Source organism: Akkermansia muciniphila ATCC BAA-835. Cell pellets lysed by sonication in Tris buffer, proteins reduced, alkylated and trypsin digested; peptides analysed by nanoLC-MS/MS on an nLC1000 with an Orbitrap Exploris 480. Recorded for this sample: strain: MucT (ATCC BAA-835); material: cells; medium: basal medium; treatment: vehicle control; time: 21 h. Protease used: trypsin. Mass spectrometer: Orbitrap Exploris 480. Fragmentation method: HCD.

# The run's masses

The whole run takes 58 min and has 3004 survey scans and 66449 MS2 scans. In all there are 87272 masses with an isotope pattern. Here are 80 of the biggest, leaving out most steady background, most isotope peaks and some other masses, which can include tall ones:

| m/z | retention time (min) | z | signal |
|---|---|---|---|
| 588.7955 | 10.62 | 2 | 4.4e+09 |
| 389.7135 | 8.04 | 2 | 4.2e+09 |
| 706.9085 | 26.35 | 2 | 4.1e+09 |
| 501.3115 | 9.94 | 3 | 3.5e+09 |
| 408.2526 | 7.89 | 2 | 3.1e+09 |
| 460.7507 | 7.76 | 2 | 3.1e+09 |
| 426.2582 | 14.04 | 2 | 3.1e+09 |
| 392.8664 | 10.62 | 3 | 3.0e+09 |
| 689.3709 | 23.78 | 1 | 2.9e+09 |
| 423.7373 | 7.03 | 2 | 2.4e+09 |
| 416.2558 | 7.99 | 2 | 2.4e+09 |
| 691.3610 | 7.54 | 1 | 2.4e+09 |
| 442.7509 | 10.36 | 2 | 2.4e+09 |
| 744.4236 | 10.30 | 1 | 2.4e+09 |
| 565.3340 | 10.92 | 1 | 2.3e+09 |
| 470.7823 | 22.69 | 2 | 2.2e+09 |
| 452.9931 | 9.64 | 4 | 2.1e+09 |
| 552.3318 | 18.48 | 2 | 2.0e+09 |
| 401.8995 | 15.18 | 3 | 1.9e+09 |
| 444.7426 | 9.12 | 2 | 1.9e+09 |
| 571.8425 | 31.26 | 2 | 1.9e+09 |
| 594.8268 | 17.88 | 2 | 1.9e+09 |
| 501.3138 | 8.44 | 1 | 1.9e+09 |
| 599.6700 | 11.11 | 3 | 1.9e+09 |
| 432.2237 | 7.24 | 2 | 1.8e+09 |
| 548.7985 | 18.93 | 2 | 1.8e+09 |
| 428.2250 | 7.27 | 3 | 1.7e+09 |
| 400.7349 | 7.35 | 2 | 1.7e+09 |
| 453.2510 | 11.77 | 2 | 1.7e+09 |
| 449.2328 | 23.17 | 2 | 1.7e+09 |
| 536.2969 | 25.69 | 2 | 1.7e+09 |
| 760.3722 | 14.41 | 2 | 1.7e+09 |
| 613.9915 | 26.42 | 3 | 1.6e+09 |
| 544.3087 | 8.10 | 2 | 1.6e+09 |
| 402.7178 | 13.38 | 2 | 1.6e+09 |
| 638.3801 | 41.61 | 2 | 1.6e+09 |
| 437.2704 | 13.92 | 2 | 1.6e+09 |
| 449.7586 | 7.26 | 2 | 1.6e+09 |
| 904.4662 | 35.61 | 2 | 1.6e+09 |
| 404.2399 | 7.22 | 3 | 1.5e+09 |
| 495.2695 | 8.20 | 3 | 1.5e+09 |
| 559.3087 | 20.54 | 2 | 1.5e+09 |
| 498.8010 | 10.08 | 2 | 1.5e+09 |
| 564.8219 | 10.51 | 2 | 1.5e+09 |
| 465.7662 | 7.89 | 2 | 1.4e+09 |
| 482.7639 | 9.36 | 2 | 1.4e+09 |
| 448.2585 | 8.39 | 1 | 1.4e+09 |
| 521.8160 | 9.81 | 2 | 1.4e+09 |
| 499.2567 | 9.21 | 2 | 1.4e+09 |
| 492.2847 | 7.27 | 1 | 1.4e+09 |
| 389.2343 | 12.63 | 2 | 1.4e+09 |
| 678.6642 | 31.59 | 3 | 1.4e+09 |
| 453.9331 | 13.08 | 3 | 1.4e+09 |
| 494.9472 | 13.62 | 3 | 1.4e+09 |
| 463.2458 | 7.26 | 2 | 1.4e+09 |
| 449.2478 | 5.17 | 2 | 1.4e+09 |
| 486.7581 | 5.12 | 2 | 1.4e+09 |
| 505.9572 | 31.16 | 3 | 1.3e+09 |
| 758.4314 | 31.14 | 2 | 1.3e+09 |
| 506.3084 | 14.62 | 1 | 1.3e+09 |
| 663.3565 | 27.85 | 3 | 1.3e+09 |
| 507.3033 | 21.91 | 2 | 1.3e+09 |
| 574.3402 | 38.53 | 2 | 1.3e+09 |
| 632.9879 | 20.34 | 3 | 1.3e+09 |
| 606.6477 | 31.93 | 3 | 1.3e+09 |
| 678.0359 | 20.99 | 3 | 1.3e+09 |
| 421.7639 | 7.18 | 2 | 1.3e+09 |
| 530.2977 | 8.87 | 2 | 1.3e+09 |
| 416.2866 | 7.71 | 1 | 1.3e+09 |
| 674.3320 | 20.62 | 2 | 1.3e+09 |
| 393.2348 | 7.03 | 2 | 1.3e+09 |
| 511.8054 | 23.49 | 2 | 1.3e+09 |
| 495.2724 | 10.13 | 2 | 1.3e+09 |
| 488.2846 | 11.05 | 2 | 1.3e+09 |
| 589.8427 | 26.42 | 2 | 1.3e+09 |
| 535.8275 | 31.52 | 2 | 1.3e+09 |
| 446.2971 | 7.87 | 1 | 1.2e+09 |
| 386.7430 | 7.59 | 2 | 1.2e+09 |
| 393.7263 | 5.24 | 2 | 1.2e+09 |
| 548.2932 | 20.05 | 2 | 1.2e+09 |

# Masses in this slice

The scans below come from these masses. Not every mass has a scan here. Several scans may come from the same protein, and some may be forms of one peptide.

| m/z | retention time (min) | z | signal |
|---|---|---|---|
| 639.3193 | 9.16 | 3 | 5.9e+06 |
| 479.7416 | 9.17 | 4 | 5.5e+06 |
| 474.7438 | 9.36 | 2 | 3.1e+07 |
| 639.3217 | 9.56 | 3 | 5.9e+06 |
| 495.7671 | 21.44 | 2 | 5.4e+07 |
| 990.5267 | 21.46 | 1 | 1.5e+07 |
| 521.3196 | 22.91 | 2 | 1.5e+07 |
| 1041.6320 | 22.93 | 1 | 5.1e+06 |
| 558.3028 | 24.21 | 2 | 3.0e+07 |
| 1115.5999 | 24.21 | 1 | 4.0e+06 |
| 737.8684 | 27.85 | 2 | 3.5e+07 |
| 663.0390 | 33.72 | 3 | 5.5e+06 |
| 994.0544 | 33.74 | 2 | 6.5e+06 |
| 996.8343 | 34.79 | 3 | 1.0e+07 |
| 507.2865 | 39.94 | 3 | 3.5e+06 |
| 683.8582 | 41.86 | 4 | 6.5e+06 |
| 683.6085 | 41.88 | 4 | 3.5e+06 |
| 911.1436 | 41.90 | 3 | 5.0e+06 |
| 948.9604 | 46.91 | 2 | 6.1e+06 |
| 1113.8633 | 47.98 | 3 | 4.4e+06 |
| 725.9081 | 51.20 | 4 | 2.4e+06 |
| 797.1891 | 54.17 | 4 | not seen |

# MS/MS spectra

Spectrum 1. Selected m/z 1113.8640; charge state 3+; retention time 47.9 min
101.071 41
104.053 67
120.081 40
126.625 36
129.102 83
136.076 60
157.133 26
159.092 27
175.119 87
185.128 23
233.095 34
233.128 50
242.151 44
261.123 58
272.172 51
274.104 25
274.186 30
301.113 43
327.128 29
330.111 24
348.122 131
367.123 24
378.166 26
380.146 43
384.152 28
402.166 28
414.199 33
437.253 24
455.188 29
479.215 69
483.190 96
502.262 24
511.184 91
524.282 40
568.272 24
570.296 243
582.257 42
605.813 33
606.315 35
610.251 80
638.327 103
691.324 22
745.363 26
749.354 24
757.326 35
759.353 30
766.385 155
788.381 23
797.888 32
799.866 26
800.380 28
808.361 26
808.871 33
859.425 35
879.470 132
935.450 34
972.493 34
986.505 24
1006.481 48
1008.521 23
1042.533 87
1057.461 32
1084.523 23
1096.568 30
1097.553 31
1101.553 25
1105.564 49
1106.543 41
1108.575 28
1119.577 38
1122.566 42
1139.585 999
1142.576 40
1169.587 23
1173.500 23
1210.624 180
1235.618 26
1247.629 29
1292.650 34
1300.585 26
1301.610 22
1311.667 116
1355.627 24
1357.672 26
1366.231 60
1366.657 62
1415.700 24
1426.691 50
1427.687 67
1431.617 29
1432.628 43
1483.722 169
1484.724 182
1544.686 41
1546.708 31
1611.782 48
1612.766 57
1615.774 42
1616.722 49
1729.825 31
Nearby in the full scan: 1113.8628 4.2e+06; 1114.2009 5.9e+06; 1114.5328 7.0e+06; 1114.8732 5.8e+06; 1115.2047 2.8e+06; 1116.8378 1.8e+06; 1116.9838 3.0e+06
Likeliest peptide: MTDYVFNWDKMLALQGDTAPYLQNSYVR
Confidence in the match: near certain, 99%
Protein: Arginine--tRNA ligase (argS, B2UPU8)
Peak labels:
ion	m/z
immonium Q	101.071
immonium M	104.053
immonium F	120.081
immonium Y	136.076
internal-LA-CO	157.133
immonium W	159.092
y1	175.119
internal-LA	185.128
b2	233.095
internal-PY-CO	233.128
internal-LQ	242.151
internal-PY	261.123
internal-GDT	274.104
y2	274.186
internal-QGD	301.113
b3-H2O	330.111
b3	348.122
internal-DYV	378.166
internal-TDY	380.146
internal-LQGD	414.199
y3	437.253
internal-TDYV	479.215
a4	483.190
b4	511.184
y4	524.282
y9(2+)	570.296
a5	582.257
y10(2+)	605.813
y10(2+) M+1	606.315
b5	610.251
y5	638.327
y6-NH3	749.354
b6	757.326
y6	766.385
y14-NH3(2+)	797.888
b13-NH3(2+)	799.866
b13(2+)	808.361
y7	879.470
y8	1042.533
b8	1057.461
y9-NH3	1122.566
y9	1139.585
y10	1210.624
b10	1300.585
y11	1311.667
y12	1426.691
y12 M+1	1427.687
b11	1431.617
b11 M+1	1432.628
y13	1483.722
y13 M+1	1484.724
b12	1544.686
y14	1611.782

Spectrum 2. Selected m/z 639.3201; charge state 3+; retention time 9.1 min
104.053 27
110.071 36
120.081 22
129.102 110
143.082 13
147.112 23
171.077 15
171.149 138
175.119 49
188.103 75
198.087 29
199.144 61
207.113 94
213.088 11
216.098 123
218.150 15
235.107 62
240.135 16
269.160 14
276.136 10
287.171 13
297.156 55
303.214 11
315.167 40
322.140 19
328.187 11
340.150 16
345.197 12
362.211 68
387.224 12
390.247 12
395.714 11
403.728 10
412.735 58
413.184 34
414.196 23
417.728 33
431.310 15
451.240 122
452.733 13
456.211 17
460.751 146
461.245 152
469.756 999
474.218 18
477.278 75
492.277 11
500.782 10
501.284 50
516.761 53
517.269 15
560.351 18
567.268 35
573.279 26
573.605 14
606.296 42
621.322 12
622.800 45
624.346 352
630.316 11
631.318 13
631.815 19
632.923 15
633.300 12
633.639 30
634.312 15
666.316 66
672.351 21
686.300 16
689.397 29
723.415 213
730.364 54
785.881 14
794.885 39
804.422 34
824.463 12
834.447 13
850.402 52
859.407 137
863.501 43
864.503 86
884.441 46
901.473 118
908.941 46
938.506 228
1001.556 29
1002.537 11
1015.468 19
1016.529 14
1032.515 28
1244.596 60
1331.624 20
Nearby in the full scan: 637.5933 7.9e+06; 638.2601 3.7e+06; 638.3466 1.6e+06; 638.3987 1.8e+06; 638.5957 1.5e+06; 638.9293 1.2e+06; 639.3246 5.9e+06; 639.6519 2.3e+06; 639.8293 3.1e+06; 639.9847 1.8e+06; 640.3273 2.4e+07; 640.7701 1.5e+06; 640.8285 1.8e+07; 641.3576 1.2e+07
Likeliest peptide: VVEEKSPDMPDEEKKR
Confidence in the match: near certain, 99%
Protein: Arginine--tRNA ligase (argS, B2UPU8)
Peak labels:
ion	m/z
immonium M	104.053
a2	171.149
y1	175.119
b2	199.144
y2	303.214
b3	328.187
y5(2+)	345.197
y3	431.310
y7(2+)	451.240
internal-EEKS	474.218
y8(2+)	516.761
y4	560.351
y15(3+)	606.296
y10(2+)	622.800
precursor-NH3(3+)	633.639
y11(2+)	666.316
b6	672.351
y5	689.397
y12(2+)	730.364
y13-H2O(2+)	785.881
y13(2+)	794.885
y6	804.422
y14-H2O(2+)	850.402
y14(2+)	859.407
b8	884.441
y7	901.473
y15(2+)	908.941
b9	1015.468
y8	1032.515
y10	1244.596
y11	1331.624

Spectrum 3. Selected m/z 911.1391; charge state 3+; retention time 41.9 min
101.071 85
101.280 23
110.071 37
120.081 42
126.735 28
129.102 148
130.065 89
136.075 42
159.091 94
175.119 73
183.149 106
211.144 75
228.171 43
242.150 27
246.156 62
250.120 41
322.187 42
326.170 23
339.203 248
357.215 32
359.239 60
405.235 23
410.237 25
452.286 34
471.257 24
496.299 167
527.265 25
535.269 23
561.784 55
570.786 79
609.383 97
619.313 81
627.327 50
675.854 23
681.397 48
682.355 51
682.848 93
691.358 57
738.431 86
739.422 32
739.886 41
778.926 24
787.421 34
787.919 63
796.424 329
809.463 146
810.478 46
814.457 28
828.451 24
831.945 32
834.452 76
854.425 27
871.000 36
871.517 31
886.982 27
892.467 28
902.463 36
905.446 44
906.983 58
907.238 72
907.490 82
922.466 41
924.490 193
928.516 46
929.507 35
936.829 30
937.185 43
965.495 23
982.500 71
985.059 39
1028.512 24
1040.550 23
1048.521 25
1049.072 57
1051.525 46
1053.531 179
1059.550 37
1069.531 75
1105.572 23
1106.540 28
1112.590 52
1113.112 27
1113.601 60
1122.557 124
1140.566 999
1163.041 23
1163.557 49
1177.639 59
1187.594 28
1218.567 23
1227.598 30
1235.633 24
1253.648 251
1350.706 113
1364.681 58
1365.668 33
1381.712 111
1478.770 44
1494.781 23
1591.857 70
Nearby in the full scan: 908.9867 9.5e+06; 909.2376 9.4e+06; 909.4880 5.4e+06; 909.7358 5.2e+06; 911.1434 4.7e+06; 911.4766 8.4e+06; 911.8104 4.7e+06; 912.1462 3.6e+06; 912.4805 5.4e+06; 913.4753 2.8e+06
Likeliest peptide: KLDGGPLDWSAPIQLSEDAEIHLAR
Confidence in the match: near certain, 99%
Protein: Arginine--tRNA ligase (argS, B2UPU8)
Peak labels:
ion	m/z
immonium Q	101.071
immonium H	110.071
immonium W	159.091
y1	175.119
internal-PL-CO	183.149
internal-PL	211.144
internal-IQ	242.150
y2	246.156
internal-HLA	322.187
internal-PLD	326.170
b3-H2O	339.203
b3	357.215
y3	359.239
y7(2+)	405.235
internal-APIQ	410.237
internal-PIQL	452.286
b5	471.257
y4	496.299
y9(2+)	527.265
b10(2+)	535.269
b11-H2O(2+)	561.784
b11(2+)	570.786
y5	609.383
b12(2+)	619.313
y11(2+)	627.327
b13(2+)	675.854
b7	681.397
y12-H2O(2+)	682.355
y12-NH3(2+)	682.848
y12(2+)	691.358
y6	738.431
b14(2+)	739.886
b15-H2O(2+)	787.421
b15-NH3(2+)	787.919
b8	796.424
y7	809.463
y15(2+)	831.945
y8	924.490
b9	982.500
b10-H2O	1051.525
y9	1053.531
b10	1069.531
b11-H2O	1122.557
b11	1140.566
y11-H2O	1235.633
y11	1253.648
b13	1350.706
y12-NH3	1364.681
y12	1381.712
b14	1478.770
y13	1494.781
b15	1591.857

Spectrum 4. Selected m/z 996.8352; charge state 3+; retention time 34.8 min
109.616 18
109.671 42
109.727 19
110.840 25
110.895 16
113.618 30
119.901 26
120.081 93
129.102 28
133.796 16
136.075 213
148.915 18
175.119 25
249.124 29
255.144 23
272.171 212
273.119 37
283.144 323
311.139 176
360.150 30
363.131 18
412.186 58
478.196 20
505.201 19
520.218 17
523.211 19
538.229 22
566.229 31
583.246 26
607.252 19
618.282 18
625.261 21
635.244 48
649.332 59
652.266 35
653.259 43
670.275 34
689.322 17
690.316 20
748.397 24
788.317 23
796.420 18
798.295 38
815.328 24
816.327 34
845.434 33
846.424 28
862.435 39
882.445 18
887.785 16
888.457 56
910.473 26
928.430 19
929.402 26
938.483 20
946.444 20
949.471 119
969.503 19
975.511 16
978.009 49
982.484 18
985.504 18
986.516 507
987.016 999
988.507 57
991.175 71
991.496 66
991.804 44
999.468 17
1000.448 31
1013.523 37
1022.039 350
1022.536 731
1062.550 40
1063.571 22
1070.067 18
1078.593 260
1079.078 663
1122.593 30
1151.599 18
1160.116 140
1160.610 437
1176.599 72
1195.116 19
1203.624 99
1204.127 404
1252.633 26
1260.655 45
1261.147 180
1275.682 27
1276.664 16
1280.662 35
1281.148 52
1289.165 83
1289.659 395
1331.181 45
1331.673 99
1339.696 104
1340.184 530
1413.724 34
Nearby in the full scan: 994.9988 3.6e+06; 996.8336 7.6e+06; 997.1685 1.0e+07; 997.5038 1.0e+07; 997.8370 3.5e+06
Likeliest peptide: YFTGNSYLAPVSREQVNISNVTFEPR
Confidence in the match: near certain, 99%
Protein: Carboxymuconolactone decarboxylase (Amuc_1806, B2UN13)
Peak labels:
ion	m/z
immonium F	120.081
immonium Y	136.075
y1	175.119
internal-FT	249.124
y2-NH3	255.144
y2	272.171
internal-TGN	273.119
a2	283.144
b2	311.139
internal-TGNS	360.150
b3	412.186
b5-NH3	566.229
b5	583.246
y5	649.332
b6-H2O	652.266
b6-NH3	653.259
b6	670.275
y6	748.397
b7-H2O	815.328
b7-NH3	816.327
y7	862.435
y15(2+)	888.457
b8-H2O	928.430
b8-NH3	929.402
b8	946.444
y8	949.471
y17-NH3(2+)	978.009
y17(2+)	986.516
y17(2+) M+1	987.016
precursor-NH3(3+)	991.175
b9-H2O	999.468
b9-NH3	1000.448
y18-NH3(2+)	1013.523
y18(2+)	1022.039
y18(2+) M+1	1022.536
y9	1062.550
y19-NH3(2+)	1070.067
y19(2+)	1078.593
y20-NH3(2+)	1151.599
y20(2+)	1160.116
y10	1176.599
y21-NH3(2+)	1195.116
y21(2+)	1203.624
y22(2+)	1260.655
y11	1275.682
y23-NH3(2+)	1280.662
y23(2+)	1289.165
y24-NH3(2+)	1331.181
y24-NH3(2+) M+1	1331.673
y24(2+)	1339.696

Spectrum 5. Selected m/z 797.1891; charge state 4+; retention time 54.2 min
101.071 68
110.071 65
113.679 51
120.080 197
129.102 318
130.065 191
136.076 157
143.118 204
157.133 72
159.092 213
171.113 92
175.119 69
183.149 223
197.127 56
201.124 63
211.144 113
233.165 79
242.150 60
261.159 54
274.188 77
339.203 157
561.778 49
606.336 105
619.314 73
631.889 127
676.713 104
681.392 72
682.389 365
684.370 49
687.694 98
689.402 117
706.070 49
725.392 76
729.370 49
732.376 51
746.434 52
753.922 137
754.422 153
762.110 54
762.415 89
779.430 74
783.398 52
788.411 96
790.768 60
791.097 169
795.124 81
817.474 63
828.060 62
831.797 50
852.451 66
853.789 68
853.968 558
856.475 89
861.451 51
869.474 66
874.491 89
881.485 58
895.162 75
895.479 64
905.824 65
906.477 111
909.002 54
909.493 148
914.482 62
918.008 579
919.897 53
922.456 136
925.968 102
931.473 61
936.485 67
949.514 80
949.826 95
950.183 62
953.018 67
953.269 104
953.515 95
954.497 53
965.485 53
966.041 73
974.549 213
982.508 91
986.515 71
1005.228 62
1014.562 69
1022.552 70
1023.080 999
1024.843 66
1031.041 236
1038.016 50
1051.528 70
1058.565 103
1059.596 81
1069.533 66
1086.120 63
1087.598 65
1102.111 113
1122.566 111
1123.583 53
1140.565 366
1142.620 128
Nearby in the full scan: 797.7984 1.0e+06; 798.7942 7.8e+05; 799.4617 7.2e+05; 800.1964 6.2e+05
Likeliest peptide: KLDGGPLDWSAPIQLSEDAEIHLARLLAR via the M+1 peak
Confidence in the match: very likely, 90%
Protein: Arginine--tRNA ligase (argS, B2UPU8)
Peak labels:
ion	m/z
immonium Q	101.071
immonium H	110.071
immonium W	159.092
y1	175.119
internal-PL-CO	183.149
internal-LS	201.124
internal-PL	211.144
internal-IQ	242.150
b3-H2O	339.203
b11-H2O(2+)	561.778
b12(2+)	619.314
y11(2+)	631.889
b7	681.392
y18(3+)	682.389
y12(2+)	689.402
y19(3+)	706.070
y13(2+)	753.922
y13(2+) M+1	754.422
y16-H2O(2+)	909.002
y16-NH3(2+)	909.493
y16(2+)	918.008
y17-NH3(2+)	966.041
y17(2+)	974.549
b9	982.508
y18-NH3(2+)	1014.562
y18(2+)	1023.080
b10-H2O	1051.528
b10	1069.533
y20(2+)	1102.111
b11-H2O	1122.566
b11	1140.565

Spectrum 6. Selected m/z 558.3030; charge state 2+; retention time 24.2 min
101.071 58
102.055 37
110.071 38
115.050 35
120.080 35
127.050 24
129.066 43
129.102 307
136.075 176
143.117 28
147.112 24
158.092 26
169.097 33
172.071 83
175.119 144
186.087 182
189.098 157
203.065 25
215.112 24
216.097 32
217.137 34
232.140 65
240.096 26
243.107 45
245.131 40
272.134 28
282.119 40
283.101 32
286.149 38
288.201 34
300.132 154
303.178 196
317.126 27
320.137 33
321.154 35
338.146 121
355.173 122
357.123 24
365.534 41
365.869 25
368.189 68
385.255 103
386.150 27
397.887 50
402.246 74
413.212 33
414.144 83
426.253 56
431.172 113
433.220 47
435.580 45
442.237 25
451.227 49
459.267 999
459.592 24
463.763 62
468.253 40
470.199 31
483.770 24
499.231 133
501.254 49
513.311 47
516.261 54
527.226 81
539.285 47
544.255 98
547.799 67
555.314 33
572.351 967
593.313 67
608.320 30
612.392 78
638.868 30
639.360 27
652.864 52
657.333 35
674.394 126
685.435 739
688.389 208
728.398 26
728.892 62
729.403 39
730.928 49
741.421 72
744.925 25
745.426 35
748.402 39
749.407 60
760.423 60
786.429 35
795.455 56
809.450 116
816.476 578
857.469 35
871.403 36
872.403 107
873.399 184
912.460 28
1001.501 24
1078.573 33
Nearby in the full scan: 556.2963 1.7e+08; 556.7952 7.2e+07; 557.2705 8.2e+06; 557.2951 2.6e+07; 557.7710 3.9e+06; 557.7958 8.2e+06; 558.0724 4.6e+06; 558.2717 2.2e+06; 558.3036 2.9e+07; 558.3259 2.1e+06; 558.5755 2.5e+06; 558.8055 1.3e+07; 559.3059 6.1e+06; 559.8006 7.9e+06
Likeliest peptide: GGGQMLIGVAGR
Confidence in the match: near certain, 99%
Protein: Carboxymuconolactone decarboxylase (Amuc_1806, B2UN13)
Peak labels:
ion	m/z
immonium Q	101.071
b2	115.050
internal-AG	129.066
y1-NH3	158.092
b3	172.071
y1	175.119
internal-GQ	186.087
y2-NH3	215.112
internal-ML-CO	217.137
y2	232.140
internal-GGQ	243.107
internal-ML	245.131
a4	272.134
b4-H2O	282.119
b4-NH3	283.101
y3-NH3	286.149
b4	300.132
y3	303.178
internal-GQM	317.126
y4	402.246
b5-NH3	414.144
b5	431.172
y5-NH3	442.237
y5	459.267
a6	516.261
b6-NH3	527.226
b6	544.255
y6	572.351
b7	657.333
y7	685.435
y8	816.476

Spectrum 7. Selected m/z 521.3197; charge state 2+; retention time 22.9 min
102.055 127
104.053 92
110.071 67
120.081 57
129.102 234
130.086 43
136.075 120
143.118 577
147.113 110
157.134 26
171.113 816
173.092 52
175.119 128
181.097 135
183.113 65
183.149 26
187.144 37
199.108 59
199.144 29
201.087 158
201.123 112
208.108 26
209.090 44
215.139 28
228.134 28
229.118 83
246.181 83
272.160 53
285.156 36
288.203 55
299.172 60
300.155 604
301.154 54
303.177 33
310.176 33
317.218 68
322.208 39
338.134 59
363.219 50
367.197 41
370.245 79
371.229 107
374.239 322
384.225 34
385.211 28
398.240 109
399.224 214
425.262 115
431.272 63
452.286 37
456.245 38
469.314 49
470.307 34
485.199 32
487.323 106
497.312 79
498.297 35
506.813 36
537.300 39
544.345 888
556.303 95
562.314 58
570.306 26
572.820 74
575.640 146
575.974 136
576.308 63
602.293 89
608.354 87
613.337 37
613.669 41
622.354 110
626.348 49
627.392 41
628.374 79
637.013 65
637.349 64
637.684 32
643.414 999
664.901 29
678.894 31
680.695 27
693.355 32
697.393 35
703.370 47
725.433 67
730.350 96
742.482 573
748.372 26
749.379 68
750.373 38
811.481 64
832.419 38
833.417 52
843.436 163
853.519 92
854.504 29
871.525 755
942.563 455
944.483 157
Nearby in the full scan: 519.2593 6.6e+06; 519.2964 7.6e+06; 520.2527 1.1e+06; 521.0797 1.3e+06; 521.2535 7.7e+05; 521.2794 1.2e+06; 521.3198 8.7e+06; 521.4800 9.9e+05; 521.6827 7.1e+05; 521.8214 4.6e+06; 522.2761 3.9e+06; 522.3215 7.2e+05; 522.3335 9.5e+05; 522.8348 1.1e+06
Likeliest peptide: VAEVVGIGAVK
Confidence in the match: near certain, 99%
Protein: Arginine--tRNA ligase (argS, B2UPU8)
Peak labels:
ion	m/z
immonium E	102.055
y1-H2O	129.102
y1-NH3	130.086
a2	143.118
y1	147.113
b2	171.113
internal-AE-CO	173.092
internal-VV	199.144
internal-AE	201.087
internal-EV-CO	201.123
internal-GIG	228.134
internal-EV	229.118
y2	246.181
a3	272.160
internal-GIGA	299.172
b3	300.155
y3	317.218
y7(2+)	322.208
a4	371.229
y4	374.239
internal-EVVG	385.211
b4	399.224
y5	487.323
b5	498.297
b6-H2O	537.300
y6	544.345
y7	643.414
y8	742.482
y9-H2O	853.519
y9-NH3	854.504
y9	871.525
y10	942.563

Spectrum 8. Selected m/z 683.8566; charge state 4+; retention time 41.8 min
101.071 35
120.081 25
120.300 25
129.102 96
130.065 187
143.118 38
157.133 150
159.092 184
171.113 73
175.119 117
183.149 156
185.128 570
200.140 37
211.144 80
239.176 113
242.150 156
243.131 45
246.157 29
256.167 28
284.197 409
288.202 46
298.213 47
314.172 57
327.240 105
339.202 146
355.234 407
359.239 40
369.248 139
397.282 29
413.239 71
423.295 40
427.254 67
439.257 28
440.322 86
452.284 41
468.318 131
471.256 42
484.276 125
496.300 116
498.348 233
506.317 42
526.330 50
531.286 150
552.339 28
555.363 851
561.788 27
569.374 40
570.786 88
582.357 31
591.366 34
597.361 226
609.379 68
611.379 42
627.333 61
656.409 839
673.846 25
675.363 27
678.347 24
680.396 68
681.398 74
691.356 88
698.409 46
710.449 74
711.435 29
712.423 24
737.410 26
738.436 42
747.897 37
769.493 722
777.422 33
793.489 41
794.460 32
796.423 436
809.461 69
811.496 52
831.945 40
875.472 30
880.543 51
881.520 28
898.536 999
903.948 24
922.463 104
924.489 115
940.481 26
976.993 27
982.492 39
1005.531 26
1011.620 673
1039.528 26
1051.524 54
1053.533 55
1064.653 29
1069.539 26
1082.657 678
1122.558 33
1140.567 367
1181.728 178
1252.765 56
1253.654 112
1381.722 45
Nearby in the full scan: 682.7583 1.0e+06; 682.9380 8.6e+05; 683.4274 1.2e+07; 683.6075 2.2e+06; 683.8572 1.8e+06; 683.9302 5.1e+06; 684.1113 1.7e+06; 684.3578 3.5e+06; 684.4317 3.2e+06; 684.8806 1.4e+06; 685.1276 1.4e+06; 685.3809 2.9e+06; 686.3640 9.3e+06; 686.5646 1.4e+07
Likeliest peptide: KLDGGPLDWSAPIQLSEDAEIHLAR via the M+1 peak
Confidence in the match: near certain, 99%
Protein: Arginine--tRNA ligase (argS, B2UPU8)
Peak labels:
ion	m/z
immonium Q	101.071
immonium W	159.092
y1	175.119
y2	246.157
internal-AEI	314.172
b3-H2O	339.202
internal-IQL	355.234
y3	359.239
internal-PIQL	452.284
b5	471.256
y4	496.300
y14(3+)	531.286
b11-H2O(2+)	561.788
b11(2+)	570.786
y5	609.379
y11(2+)	627.333
b7	681.398
y12(2+)	691.356
y6	738.436
y13(2+)	747.897
b8	796.423
y7	809.461
y15(2+)	831.945
y16(2+)	875.472
y8	924.489
b9	982.492
b10-H2O	1051.524
y9	1053.533
b10	1069.539
b11-H2O	1122.558
b11	1140.567
y11	1253.654
y12	1381.722

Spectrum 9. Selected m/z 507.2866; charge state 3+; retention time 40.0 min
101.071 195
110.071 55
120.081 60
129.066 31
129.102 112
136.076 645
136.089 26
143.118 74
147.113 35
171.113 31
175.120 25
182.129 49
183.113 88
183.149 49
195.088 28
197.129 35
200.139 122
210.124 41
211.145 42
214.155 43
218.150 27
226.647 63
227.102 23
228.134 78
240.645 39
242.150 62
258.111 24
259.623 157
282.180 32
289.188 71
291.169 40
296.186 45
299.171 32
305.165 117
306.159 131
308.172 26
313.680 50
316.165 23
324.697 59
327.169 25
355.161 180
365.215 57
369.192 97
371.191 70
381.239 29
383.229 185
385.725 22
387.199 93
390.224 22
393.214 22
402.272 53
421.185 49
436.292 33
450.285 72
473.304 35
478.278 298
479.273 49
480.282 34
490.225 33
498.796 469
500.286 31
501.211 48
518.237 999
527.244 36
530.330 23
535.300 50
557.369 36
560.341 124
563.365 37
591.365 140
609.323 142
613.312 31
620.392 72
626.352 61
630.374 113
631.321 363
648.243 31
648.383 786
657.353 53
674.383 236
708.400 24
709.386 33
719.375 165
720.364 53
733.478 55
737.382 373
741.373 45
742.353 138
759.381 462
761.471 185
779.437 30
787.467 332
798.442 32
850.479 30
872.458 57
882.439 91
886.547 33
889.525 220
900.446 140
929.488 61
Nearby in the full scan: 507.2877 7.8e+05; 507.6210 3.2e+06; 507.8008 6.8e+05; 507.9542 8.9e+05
Likeliest peptide: HGLGLLGIQLPDRM
Confidence in the match: near certain, 99%
Protein: Arginine--tRNA ligase (argS, B2UPU8)
Peak labels:
ion	m/z
immonium Q	101.071
immonium H	110.071
internal-GL-CO	143.118
internal-GL	171.113
internal-LP-CO	183.149
b2	195.088
internal-LP	211.145
internal-IQ-CO	214.155
internal-GLG	228.134
internal-IQ	242.150
y4(2+)	259.623
b6(2+)	296.186
internal-GIQ	299.171
y2	306.159
b3	308.172
y5(2+)	316.165
b7(2+)	324.697
y6-H2O(2+)	371.191
b8(2+)	381.239
y3	421.185
a5	450.285
b5	478.278
y4-NH3	501.211
y4	518.237
a6	563.365
b6	591.365
y5-H2O	613.312
a7	620.392
b7-H2O	630.374
y5	631.321
b7	648.383
y6-H2O	741.373
y6-NH3	742.353
y6	759.381
b8	761.471
y7	872.458
b9	889.525
y8	929.488

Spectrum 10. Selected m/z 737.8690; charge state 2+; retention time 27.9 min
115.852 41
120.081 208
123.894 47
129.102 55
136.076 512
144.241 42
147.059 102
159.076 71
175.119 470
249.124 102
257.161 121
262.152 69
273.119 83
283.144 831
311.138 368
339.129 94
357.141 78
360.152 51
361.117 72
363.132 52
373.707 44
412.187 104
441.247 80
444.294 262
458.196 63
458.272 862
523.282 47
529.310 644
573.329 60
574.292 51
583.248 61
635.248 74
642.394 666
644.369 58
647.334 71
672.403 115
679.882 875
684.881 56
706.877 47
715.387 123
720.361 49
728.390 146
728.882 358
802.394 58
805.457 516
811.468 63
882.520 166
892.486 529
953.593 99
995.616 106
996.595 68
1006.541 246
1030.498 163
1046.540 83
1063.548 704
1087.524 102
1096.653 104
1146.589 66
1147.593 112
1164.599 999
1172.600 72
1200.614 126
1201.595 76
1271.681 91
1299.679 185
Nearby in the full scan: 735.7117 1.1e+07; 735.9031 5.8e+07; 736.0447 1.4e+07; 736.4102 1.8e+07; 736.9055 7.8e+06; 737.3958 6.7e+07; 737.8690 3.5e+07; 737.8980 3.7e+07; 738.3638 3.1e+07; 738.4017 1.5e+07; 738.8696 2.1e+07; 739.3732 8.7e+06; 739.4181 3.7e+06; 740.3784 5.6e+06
Compared with scan 4, the neutral mass is about 1513.76 Da lighter. Shared peaks include that scan's b2, b3, b5 and y1.
Likeliest peptide: YFTGNSYLAPVSR
Confidence in the match: near certain, 99%
Protein: Carboxymuconolactone decarboxylase (Amuc_1806, B2UN13)
Peak labels:
ion	m/z
immonium F	120.081
immonium Y	136.076
internal-TG	159.076
y1	175.119
internal-FT	249.124
y2	262.152
internal-TGN	273.119
a2	283.144
b2	311.138
internal-TGNS	360.152
b3	412.187
y4-NH3	441.247
y4	458.272
y5	529.310
y11-NH3(2+)	574.292
b5	583.248
y6	642.394
y12-H2O(2+)	647.334
y7	805.457
y8	892.486
y9	1006.541
y10	1063.548
y11-H2O	1146.589
y11	1164.599

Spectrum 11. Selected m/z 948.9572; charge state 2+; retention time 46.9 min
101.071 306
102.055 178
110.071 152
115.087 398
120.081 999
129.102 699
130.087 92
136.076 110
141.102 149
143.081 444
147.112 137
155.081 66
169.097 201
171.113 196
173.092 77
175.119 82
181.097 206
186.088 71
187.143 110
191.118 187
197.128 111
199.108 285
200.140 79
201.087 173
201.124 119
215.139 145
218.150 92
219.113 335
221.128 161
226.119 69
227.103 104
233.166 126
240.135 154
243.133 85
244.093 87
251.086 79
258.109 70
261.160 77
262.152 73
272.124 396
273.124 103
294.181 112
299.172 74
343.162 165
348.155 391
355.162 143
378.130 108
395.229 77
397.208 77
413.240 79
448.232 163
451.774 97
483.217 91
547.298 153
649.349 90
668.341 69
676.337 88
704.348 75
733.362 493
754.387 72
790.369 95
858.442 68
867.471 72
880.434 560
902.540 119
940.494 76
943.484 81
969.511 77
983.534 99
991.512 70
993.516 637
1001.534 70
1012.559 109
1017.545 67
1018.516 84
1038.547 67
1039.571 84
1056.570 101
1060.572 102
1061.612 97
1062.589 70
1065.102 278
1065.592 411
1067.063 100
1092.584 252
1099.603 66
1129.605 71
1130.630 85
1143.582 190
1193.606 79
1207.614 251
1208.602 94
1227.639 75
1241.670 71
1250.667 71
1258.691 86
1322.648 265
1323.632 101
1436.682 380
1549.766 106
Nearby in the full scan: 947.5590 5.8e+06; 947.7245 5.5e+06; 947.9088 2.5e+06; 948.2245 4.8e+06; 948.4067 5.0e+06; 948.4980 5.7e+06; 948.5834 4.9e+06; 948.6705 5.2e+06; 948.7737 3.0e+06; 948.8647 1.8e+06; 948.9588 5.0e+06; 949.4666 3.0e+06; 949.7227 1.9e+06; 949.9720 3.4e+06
Likeliest peptide: FAELNDDVLFGEVWSR
Confidence in the match: near certain, 99%
Protein: Carboxymuconolactone decarboxylase (Amuc_1806, B2UN13)
Peak labels:
ion	m/z
immonium E	102.055
immonium F	120.081
y1	175.119
a2	191.118
b2	219.113
y2	262.152
internal-LND	343.162
b3	348.155
y3	448.232
y4	547.298
y5	676.337
y6	733.362
y7	880.434
y8	993.516
y9	1092.584
y10	1207.614
y11	1322.648
y12	1436.682
y13	1549.766

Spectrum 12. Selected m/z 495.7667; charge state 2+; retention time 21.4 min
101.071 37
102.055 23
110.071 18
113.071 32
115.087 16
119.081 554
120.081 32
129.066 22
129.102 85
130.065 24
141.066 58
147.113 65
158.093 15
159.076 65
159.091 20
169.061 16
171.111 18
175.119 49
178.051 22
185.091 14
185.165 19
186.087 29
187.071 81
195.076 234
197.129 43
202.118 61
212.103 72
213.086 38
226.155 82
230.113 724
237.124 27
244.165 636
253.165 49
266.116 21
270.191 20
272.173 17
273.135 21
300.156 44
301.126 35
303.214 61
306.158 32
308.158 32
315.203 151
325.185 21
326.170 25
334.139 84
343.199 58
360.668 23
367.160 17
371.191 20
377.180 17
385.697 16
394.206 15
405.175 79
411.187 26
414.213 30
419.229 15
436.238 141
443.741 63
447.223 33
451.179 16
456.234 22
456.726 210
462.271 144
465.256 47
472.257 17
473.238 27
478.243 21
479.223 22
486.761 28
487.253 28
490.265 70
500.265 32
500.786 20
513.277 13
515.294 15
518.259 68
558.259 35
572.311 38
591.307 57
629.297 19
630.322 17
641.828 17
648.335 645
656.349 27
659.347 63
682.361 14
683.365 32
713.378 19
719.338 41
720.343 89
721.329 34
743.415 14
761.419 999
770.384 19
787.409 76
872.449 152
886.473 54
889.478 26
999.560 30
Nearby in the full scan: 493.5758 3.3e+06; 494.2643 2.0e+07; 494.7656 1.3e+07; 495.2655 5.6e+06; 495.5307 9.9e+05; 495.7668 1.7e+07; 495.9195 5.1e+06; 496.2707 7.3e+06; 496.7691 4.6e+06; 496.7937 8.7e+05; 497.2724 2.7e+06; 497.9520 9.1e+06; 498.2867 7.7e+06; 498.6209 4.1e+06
Likeliest peptide: TQLGEFAPK
Confidence in the match: near certain, 99%
Protein: Carboxymuconolactone decarboxylase (Amuc_1806, B2UN13)
Peak labels:
ion	m/z
immonium Q	101.071
immonium E	102.055
immonium F	120.081
y1-H2O	129.102
y1	147.113
internal-GE-CO	159.076
internal-GE-H2O	169.061
internal-LG	171.111
internal-GE	187.071
a2	202.118
b2-H2O	212.103
b2-NH3	213.086
y2-H2O	226.155
b2	230.113
y2	244.165
internal-LGE	300.156
y3	315.203
b3-H2O	325.185
b3-NH3	326.170
internal-GEF	334.139
b3	343.199
internal-GEFA	405.175
y8-H2O(2+)	436.238
internal-LGEF	447.223
y4	462.271
precursor-H2O(2+)	486.761
precursor-NH3(2+)	487.253
y6-H2O	630.322
y6	648.335
y7-H2O	743.415
y7	761.419
y8-NH3	872.449
y8	889.478

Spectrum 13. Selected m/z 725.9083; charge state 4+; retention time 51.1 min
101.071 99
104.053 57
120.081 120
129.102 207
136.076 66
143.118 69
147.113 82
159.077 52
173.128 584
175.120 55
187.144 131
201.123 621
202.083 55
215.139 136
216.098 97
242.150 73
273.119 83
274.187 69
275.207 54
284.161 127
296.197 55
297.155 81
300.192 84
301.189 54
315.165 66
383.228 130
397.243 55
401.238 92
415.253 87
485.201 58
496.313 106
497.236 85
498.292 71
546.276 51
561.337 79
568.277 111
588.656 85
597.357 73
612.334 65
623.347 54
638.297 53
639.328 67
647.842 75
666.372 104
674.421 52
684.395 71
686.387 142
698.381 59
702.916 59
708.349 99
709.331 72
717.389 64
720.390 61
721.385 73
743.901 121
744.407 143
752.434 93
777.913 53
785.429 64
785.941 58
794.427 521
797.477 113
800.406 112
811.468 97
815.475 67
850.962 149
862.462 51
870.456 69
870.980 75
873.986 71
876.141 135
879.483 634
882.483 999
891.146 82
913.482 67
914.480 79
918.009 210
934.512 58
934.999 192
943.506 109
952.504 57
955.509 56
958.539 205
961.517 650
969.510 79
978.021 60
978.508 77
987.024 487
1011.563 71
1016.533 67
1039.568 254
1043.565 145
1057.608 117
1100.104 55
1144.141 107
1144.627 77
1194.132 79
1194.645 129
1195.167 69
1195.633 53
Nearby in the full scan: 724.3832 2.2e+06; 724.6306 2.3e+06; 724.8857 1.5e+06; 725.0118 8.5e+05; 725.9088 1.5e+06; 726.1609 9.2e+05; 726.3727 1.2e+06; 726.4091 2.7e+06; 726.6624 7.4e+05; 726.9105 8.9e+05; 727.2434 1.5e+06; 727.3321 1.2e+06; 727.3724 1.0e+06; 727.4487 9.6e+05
Likeliest peptide: SLVTITSLISQGITDNSLVFHLQSAKK
Confidence in the match: near certain, 99%
Protein: Carboxymuconolactone decarboxylase (Amuc_1806, B2UN13)
Peak labels:
ion	m/z
immonium Q	101.071
immonium F	120.081
y1-H2O	129.102
y1	147.113
internal-SA	159.077
a2	173.128
internal-TI-CO	187.144
b2	201.123
internal-NS	202.083
internal-TI	215.139
internal-SQ	216.098
internal-LQ	242.150
internal-SQG	273.119
y2	275.207
internal-NSL-H2O	297.155
b3	300.192
internal-NSL	315.165
b4-H2O	383.228
y7-H2O(2+)	397.243
b4	401.238
internal-VTIT	415.253
b5-H2O	496.313
y5	561.337
b6-H2O	597.357
y6	674.421
b7-H2O	684.395
y12(2+)	686.387
y13(2+)	743.901
y13(2+) M+1	744.407
y14-H2O(2+)	785.429
y14(2+)	794.427
b8-H2O	797.477
y7	811.468
b8	815.475
y15(2+)	850.962
y16-NH3(2+)	870.980
y16(2+)	879.483
y17-H2O(2+)	934.512
y17-NH3(2+)	934.999
y17(2+)	943.506
y8	958.539
y18-H2O(2+)	978.021
y18-NH3(2+)	978.508
y18(2+)	987.024
y19(2+)	1043.565
y9	1057.608
y20(2+)	1100.104
y22(2+)	1194.132

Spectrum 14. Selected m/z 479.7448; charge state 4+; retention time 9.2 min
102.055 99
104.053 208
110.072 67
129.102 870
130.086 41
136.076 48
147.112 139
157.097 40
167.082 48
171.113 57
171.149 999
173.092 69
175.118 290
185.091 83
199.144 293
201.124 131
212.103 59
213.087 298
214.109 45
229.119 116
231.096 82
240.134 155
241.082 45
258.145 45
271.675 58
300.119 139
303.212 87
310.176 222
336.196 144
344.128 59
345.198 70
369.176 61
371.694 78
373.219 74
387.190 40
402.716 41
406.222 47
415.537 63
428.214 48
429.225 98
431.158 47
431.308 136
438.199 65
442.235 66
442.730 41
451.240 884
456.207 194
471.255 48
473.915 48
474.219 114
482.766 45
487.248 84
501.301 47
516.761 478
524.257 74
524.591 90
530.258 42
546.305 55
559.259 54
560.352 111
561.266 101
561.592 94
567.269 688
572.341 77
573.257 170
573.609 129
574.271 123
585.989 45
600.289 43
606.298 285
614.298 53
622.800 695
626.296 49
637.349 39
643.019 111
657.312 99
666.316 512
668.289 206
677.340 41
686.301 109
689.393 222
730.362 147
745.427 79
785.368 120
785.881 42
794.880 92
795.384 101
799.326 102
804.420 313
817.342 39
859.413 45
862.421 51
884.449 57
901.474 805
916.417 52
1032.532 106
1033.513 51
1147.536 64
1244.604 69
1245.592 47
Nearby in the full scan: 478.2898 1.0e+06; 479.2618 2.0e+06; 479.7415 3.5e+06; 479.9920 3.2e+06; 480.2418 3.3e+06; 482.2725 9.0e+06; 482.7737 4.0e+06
Same neutral mass as scan 2, at another charge and at about the same time. The peaks in common include scan 2's y8(2+), y10, y10(2+), y11(2+), y12(2+), y13(2+), y14(2+) and y15(3+).
Likeliest peptide: VVEEKSPDMPDEEKKR
Confidence in the match: very likely, 90%
Protein: Arginine--tRNA ligase (argS, B2UPU8)
Peak labels:
ion	m/z
immonium E	102.055
immonium M	104.053
internal-SP-CO	157.097
internal-SP-H2O	167.082
a2	171.149
y1	175.118
internal-SP	185.091
b2	199.144
internal-VE-CO	201.124
internal-PD	213.087
internal-VE	229.119
internal-EK-H2O	240.134
internal-EK	258.145
y4-H2O(2+)	271.675
internal-SPD	300.119
y2	303.212
b3-H2O	310.176
y5-H2O(2+)	336.196
internal-PDM	344.128
y5(2+)	345.198
internal-EEK-H2O	369.176
internal-EEK	387.190
y6(2+)	402.716
y10(3+)	415.537
internal-KSPD	428.214
internal-SPDM	431.158
y3	431.308
y7-H2O(2+)	442.235
b8(2+)	442.730
y7(2+)	451.240
internal-EEKS	474.219
y12(3+)	487.248
y8(2+)	516.761
y13(3+)	530.258
y4	560.352
y9(2+)	574.271
y15(3+)	606.298
y10-NH3(2+)	614.298
y10(2+)	622.800
y11-H2O(2+)	657.312
y11(2+)	666.316
y5	689.393
y12(2+)	730.362
y13-H2O(2+)	785.881
y13(2+)	794.880
y13(2+) M+1	795.384
y6	804.420
y14(2+)	859.413
b15-H2O(2+)	862.421
b8	884.449
y7	901.474
y8	1032.532
y9	1147.536
y10	1244.604

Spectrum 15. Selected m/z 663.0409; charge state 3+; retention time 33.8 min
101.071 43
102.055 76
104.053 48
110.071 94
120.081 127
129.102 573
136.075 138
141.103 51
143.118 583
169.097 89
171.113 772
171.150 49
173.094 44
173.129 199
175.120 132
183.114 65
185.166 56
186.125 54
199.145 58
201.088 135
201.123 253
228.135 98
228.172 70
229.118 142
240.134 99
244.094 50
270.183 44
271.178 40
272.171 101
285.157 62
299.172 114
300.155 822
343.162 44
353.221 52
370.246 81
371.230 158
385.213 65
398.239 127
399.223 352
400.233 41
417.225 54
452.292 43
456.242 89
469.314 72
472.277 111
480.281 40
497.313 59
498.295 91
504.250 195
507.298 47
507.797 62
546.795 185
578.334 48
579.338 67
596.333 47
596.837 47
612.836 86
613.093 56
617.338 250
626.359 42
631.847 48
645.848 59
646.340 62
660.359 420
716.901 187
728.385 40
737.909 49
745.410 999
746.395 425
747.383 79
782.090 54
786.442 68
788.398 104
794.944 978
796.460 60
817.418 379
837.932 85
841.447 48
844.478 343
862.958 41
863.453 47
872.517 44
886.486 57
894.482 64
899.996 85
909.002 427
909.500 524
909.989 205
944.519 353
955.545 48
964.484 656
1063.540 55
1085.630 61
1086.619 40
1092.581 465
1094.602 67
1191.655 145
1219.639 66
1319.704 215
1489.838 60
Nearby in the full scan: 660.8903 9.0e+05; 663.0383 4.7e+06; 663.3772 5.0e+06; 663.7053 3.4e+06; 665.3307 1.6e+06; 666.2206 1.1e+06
Relative to scan 7, this peptide measures about 945.48 Da heavier. Shared peaks include scan 7's b2, b3, b4 and b5. Moved by the same mass, divided by the ion's charge: that scan's y1 to 1092.581 (y9 here), y2 to 1191.655 (y10 here), y4 to 1319.704 (y12 here), y6 to 1489.838 (y14 here), y7(2+) to 794.944 (y15(2+) here).
Likeliest peptide: VAEVVGIGAVKFAELSQNR
Confidence in the match: near certain, 99%
Protein: Arginine--tRNA ligase (argS, B2UPU8)
Peak labels:
ion	m/z
immonium Q	101.071
immonium E	102.055
immonium F	120.081
a2	143.118
b2	171.113
internal-VV-CO	171.150
internal-AE-CO	173.094
internal-LS-CO	173.129
y1	175.120
internal-LS-H2O	183.114
internal-VV	199.145
internal-AE	201.088
internal-LS	201.123
internal-GIG	228.135
internal-VK	228.172
internal-EV	229.118
internal-VGI	270.183
internal-GIGA	299.172
b3	300.155
a4	371.230
b4	399.223
y3	417.225
b5-H2O	480.281
b5	498.295
y4	504.250
y9(2+)	546.795
y10(2+)	596.333
y10(2+) M+1	596.837
y5	617.338
y11(2+)	631.847
y12(2+)	660.359
y13(2+)	716.901
y14(2+)	745.410
y15-NH3(2+)	786.442
y15(2+)	794.944
b9	796.460
y7	817.418
y16(2+)	844.478
y17-H2O(2+)	899.996
y17(2+)	909.002
y17(2+) M+1	909.500
y18(2+)	944.519
y8	964.484
y9	1092.581
y10	1191.655
y12	1319.704
y14	1489.838

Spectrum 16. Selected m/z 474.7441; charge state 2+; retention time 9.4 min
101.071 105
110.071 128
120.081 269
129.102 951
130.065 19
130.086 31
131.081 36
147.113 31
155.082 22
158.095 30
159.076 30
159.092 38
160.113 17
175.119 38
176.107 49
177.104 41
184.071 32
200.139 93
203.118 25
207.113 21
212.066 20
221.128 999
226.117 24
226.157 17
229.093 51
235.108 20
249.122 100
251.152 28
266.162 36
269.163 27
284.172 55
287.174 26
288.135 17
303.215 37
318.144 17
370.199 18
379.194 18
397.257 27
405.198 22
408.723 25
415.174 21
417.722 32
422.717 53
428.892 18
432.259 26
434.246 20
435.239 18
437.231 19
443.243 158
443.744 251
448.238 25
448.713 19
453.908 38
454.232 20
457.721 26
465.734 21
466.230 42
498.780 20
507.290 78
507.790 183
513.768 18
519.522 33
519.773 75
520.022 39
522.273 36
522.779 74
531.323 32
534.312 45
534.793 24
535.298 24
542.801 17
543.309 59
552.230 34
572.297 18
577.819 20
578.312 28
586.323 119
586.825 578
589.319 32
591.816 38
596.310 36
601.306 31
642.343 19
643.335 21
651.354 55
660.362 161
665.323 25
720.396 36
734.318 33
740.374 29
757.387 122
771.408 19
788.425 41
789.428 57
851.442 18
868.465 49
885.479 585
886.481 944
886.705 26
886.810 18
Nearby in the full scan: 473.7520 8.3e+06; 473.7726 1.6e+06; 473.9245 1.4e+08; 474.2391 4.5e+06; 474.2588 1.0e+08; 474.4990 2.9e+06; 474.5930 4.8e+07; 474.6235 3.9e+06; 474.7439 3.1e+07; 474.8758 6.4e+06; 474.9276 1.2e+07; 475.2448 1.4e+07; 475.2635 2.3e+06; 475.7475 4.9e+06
Likeliest peptide: NNWHIHK
Confidence in the match: very likely, 90%
Protein: Carboxymuconolactone decarboxylase (Amuc_1806, B2UN13)
Peak labels:
ion	m/z
immonium H	110.071
y1-H2O	129.102
y1-NH3	130.086
y1	147.113
immonium W	159.092
b2-NH3	212.066
b2	229.093
y2-H2O	266.162
y2	284.172
y3	397.257
b3	415.174
y6(2+)	417.722
precursor-H2O(2+)	465.734
precursor-NH3(2+)	466.230
y4	534.312
b4	552.230
b5	665.323
y5	720.396
Likely interfering peptide: TFSAKPQEVERK (3+, m/z 473.92): b2 249.122, y2 303.215, y3 432.259, y4 531.323, y6 788.425, y7 885.479

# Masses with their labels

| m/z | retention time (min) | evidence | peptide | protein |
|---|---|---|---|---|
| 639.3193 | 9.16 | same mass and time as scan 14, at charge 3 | VVEEKSPDMPDEEKKR | argS |
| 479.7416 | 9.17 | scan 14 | VVEEKSPDMPDEEKKR | argS |
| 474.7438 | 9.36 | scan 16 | NNWHIHK | Carboxymuconolactone decarboxylase (B2UN13) |
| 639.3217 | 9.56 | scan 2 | VVEEKSPDMPDEEKKR | argS |
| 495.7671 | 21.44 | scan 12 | TQLGEFAPK | Carboxymuconolactone decarboxylase (B2UN13) |
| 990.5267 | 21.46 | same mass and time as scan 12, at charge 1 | TQLGEFAPK | Carboxymuconolactone decarboxylase (B2UN13) |
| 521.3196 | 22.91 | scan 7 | VAEVVGIGAVK | argS |
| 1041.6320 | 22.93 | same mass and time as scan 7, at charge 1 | VAEVVGIGAVK | argS |
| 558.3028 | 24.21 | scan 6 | GGGQMLIGVAGR | Carboxymuconolactone decarboxylase (B2UN13) |
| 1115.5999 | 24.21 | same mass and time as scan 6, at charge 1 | GGGQMLIGVAGR | Carboxymuconolactone decarboxylase (B2UN13) |
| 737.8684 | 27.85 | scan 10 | YFTGNSYLAPVSR | Carboxymuconolactone decarboxylase (B2UN13) |
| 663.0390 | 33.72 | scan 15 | VAEVVGIGAVKFAELSQNR | argS |
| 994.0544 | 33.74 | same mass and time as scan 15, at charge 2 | VAEVVGIGAVKFAELSQNR | argS |
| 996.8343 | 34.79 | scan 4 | YFTGNSYLAPVSREQVNISNVTFEPR | Carboxymuconolactone decarboxylase (B2UN13) |
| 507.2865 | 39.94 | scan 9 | HGLGLLGIQLPDRM | argS |
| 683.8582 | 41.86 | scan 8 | KLDGGPLDWSAPIQLSEDAEIHLAR via the M+1 peak | argS |
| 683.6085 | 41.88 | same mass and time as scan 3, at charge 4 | KLDGGPLDWSAPIQLSEDAEIHLAR | argS |
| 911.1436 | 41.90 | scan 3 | KLDGGPLDWSAPIQLSEDAEIHLAR | argS |
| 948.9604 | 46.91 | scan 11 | FAELNDDVLFGEVWSR | Carboxymuconolactone decarboxylase (B2UN13) |
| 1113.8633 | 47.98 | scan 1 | MTDYVFNWDKMLALQGDTAPYLQNSYVR | argS |
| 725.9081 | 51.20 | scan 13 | SLVTITSLISQGITDNSLVFHLQSAKK | Carboxymuconolactone decarboxylase (B2UN13) |
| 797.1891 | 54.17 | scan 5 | KLDGGPLDWSAPIQLSEDAEIHLARLLAR via the M+1 peak | argS |

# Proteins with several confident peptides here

- Scans 1, 2, 3, 5, 7, 8, 9, 14 and 15: 7 peptides of Arginine--tRNA ligase (argS, B2UPU8). These scans cover residues 414-476, 483-511 and 572-585 of its 585 residues.
- Scans 4, 6, 10, 11, 12, 13 and 16: 7 peptides of Carboxymuconolactone decarboxylase (Amuc_1806, B2UN13). These scans cover residues 13-37, 47-73, 139-164, 167-173 and 177-188 of its 255 residues.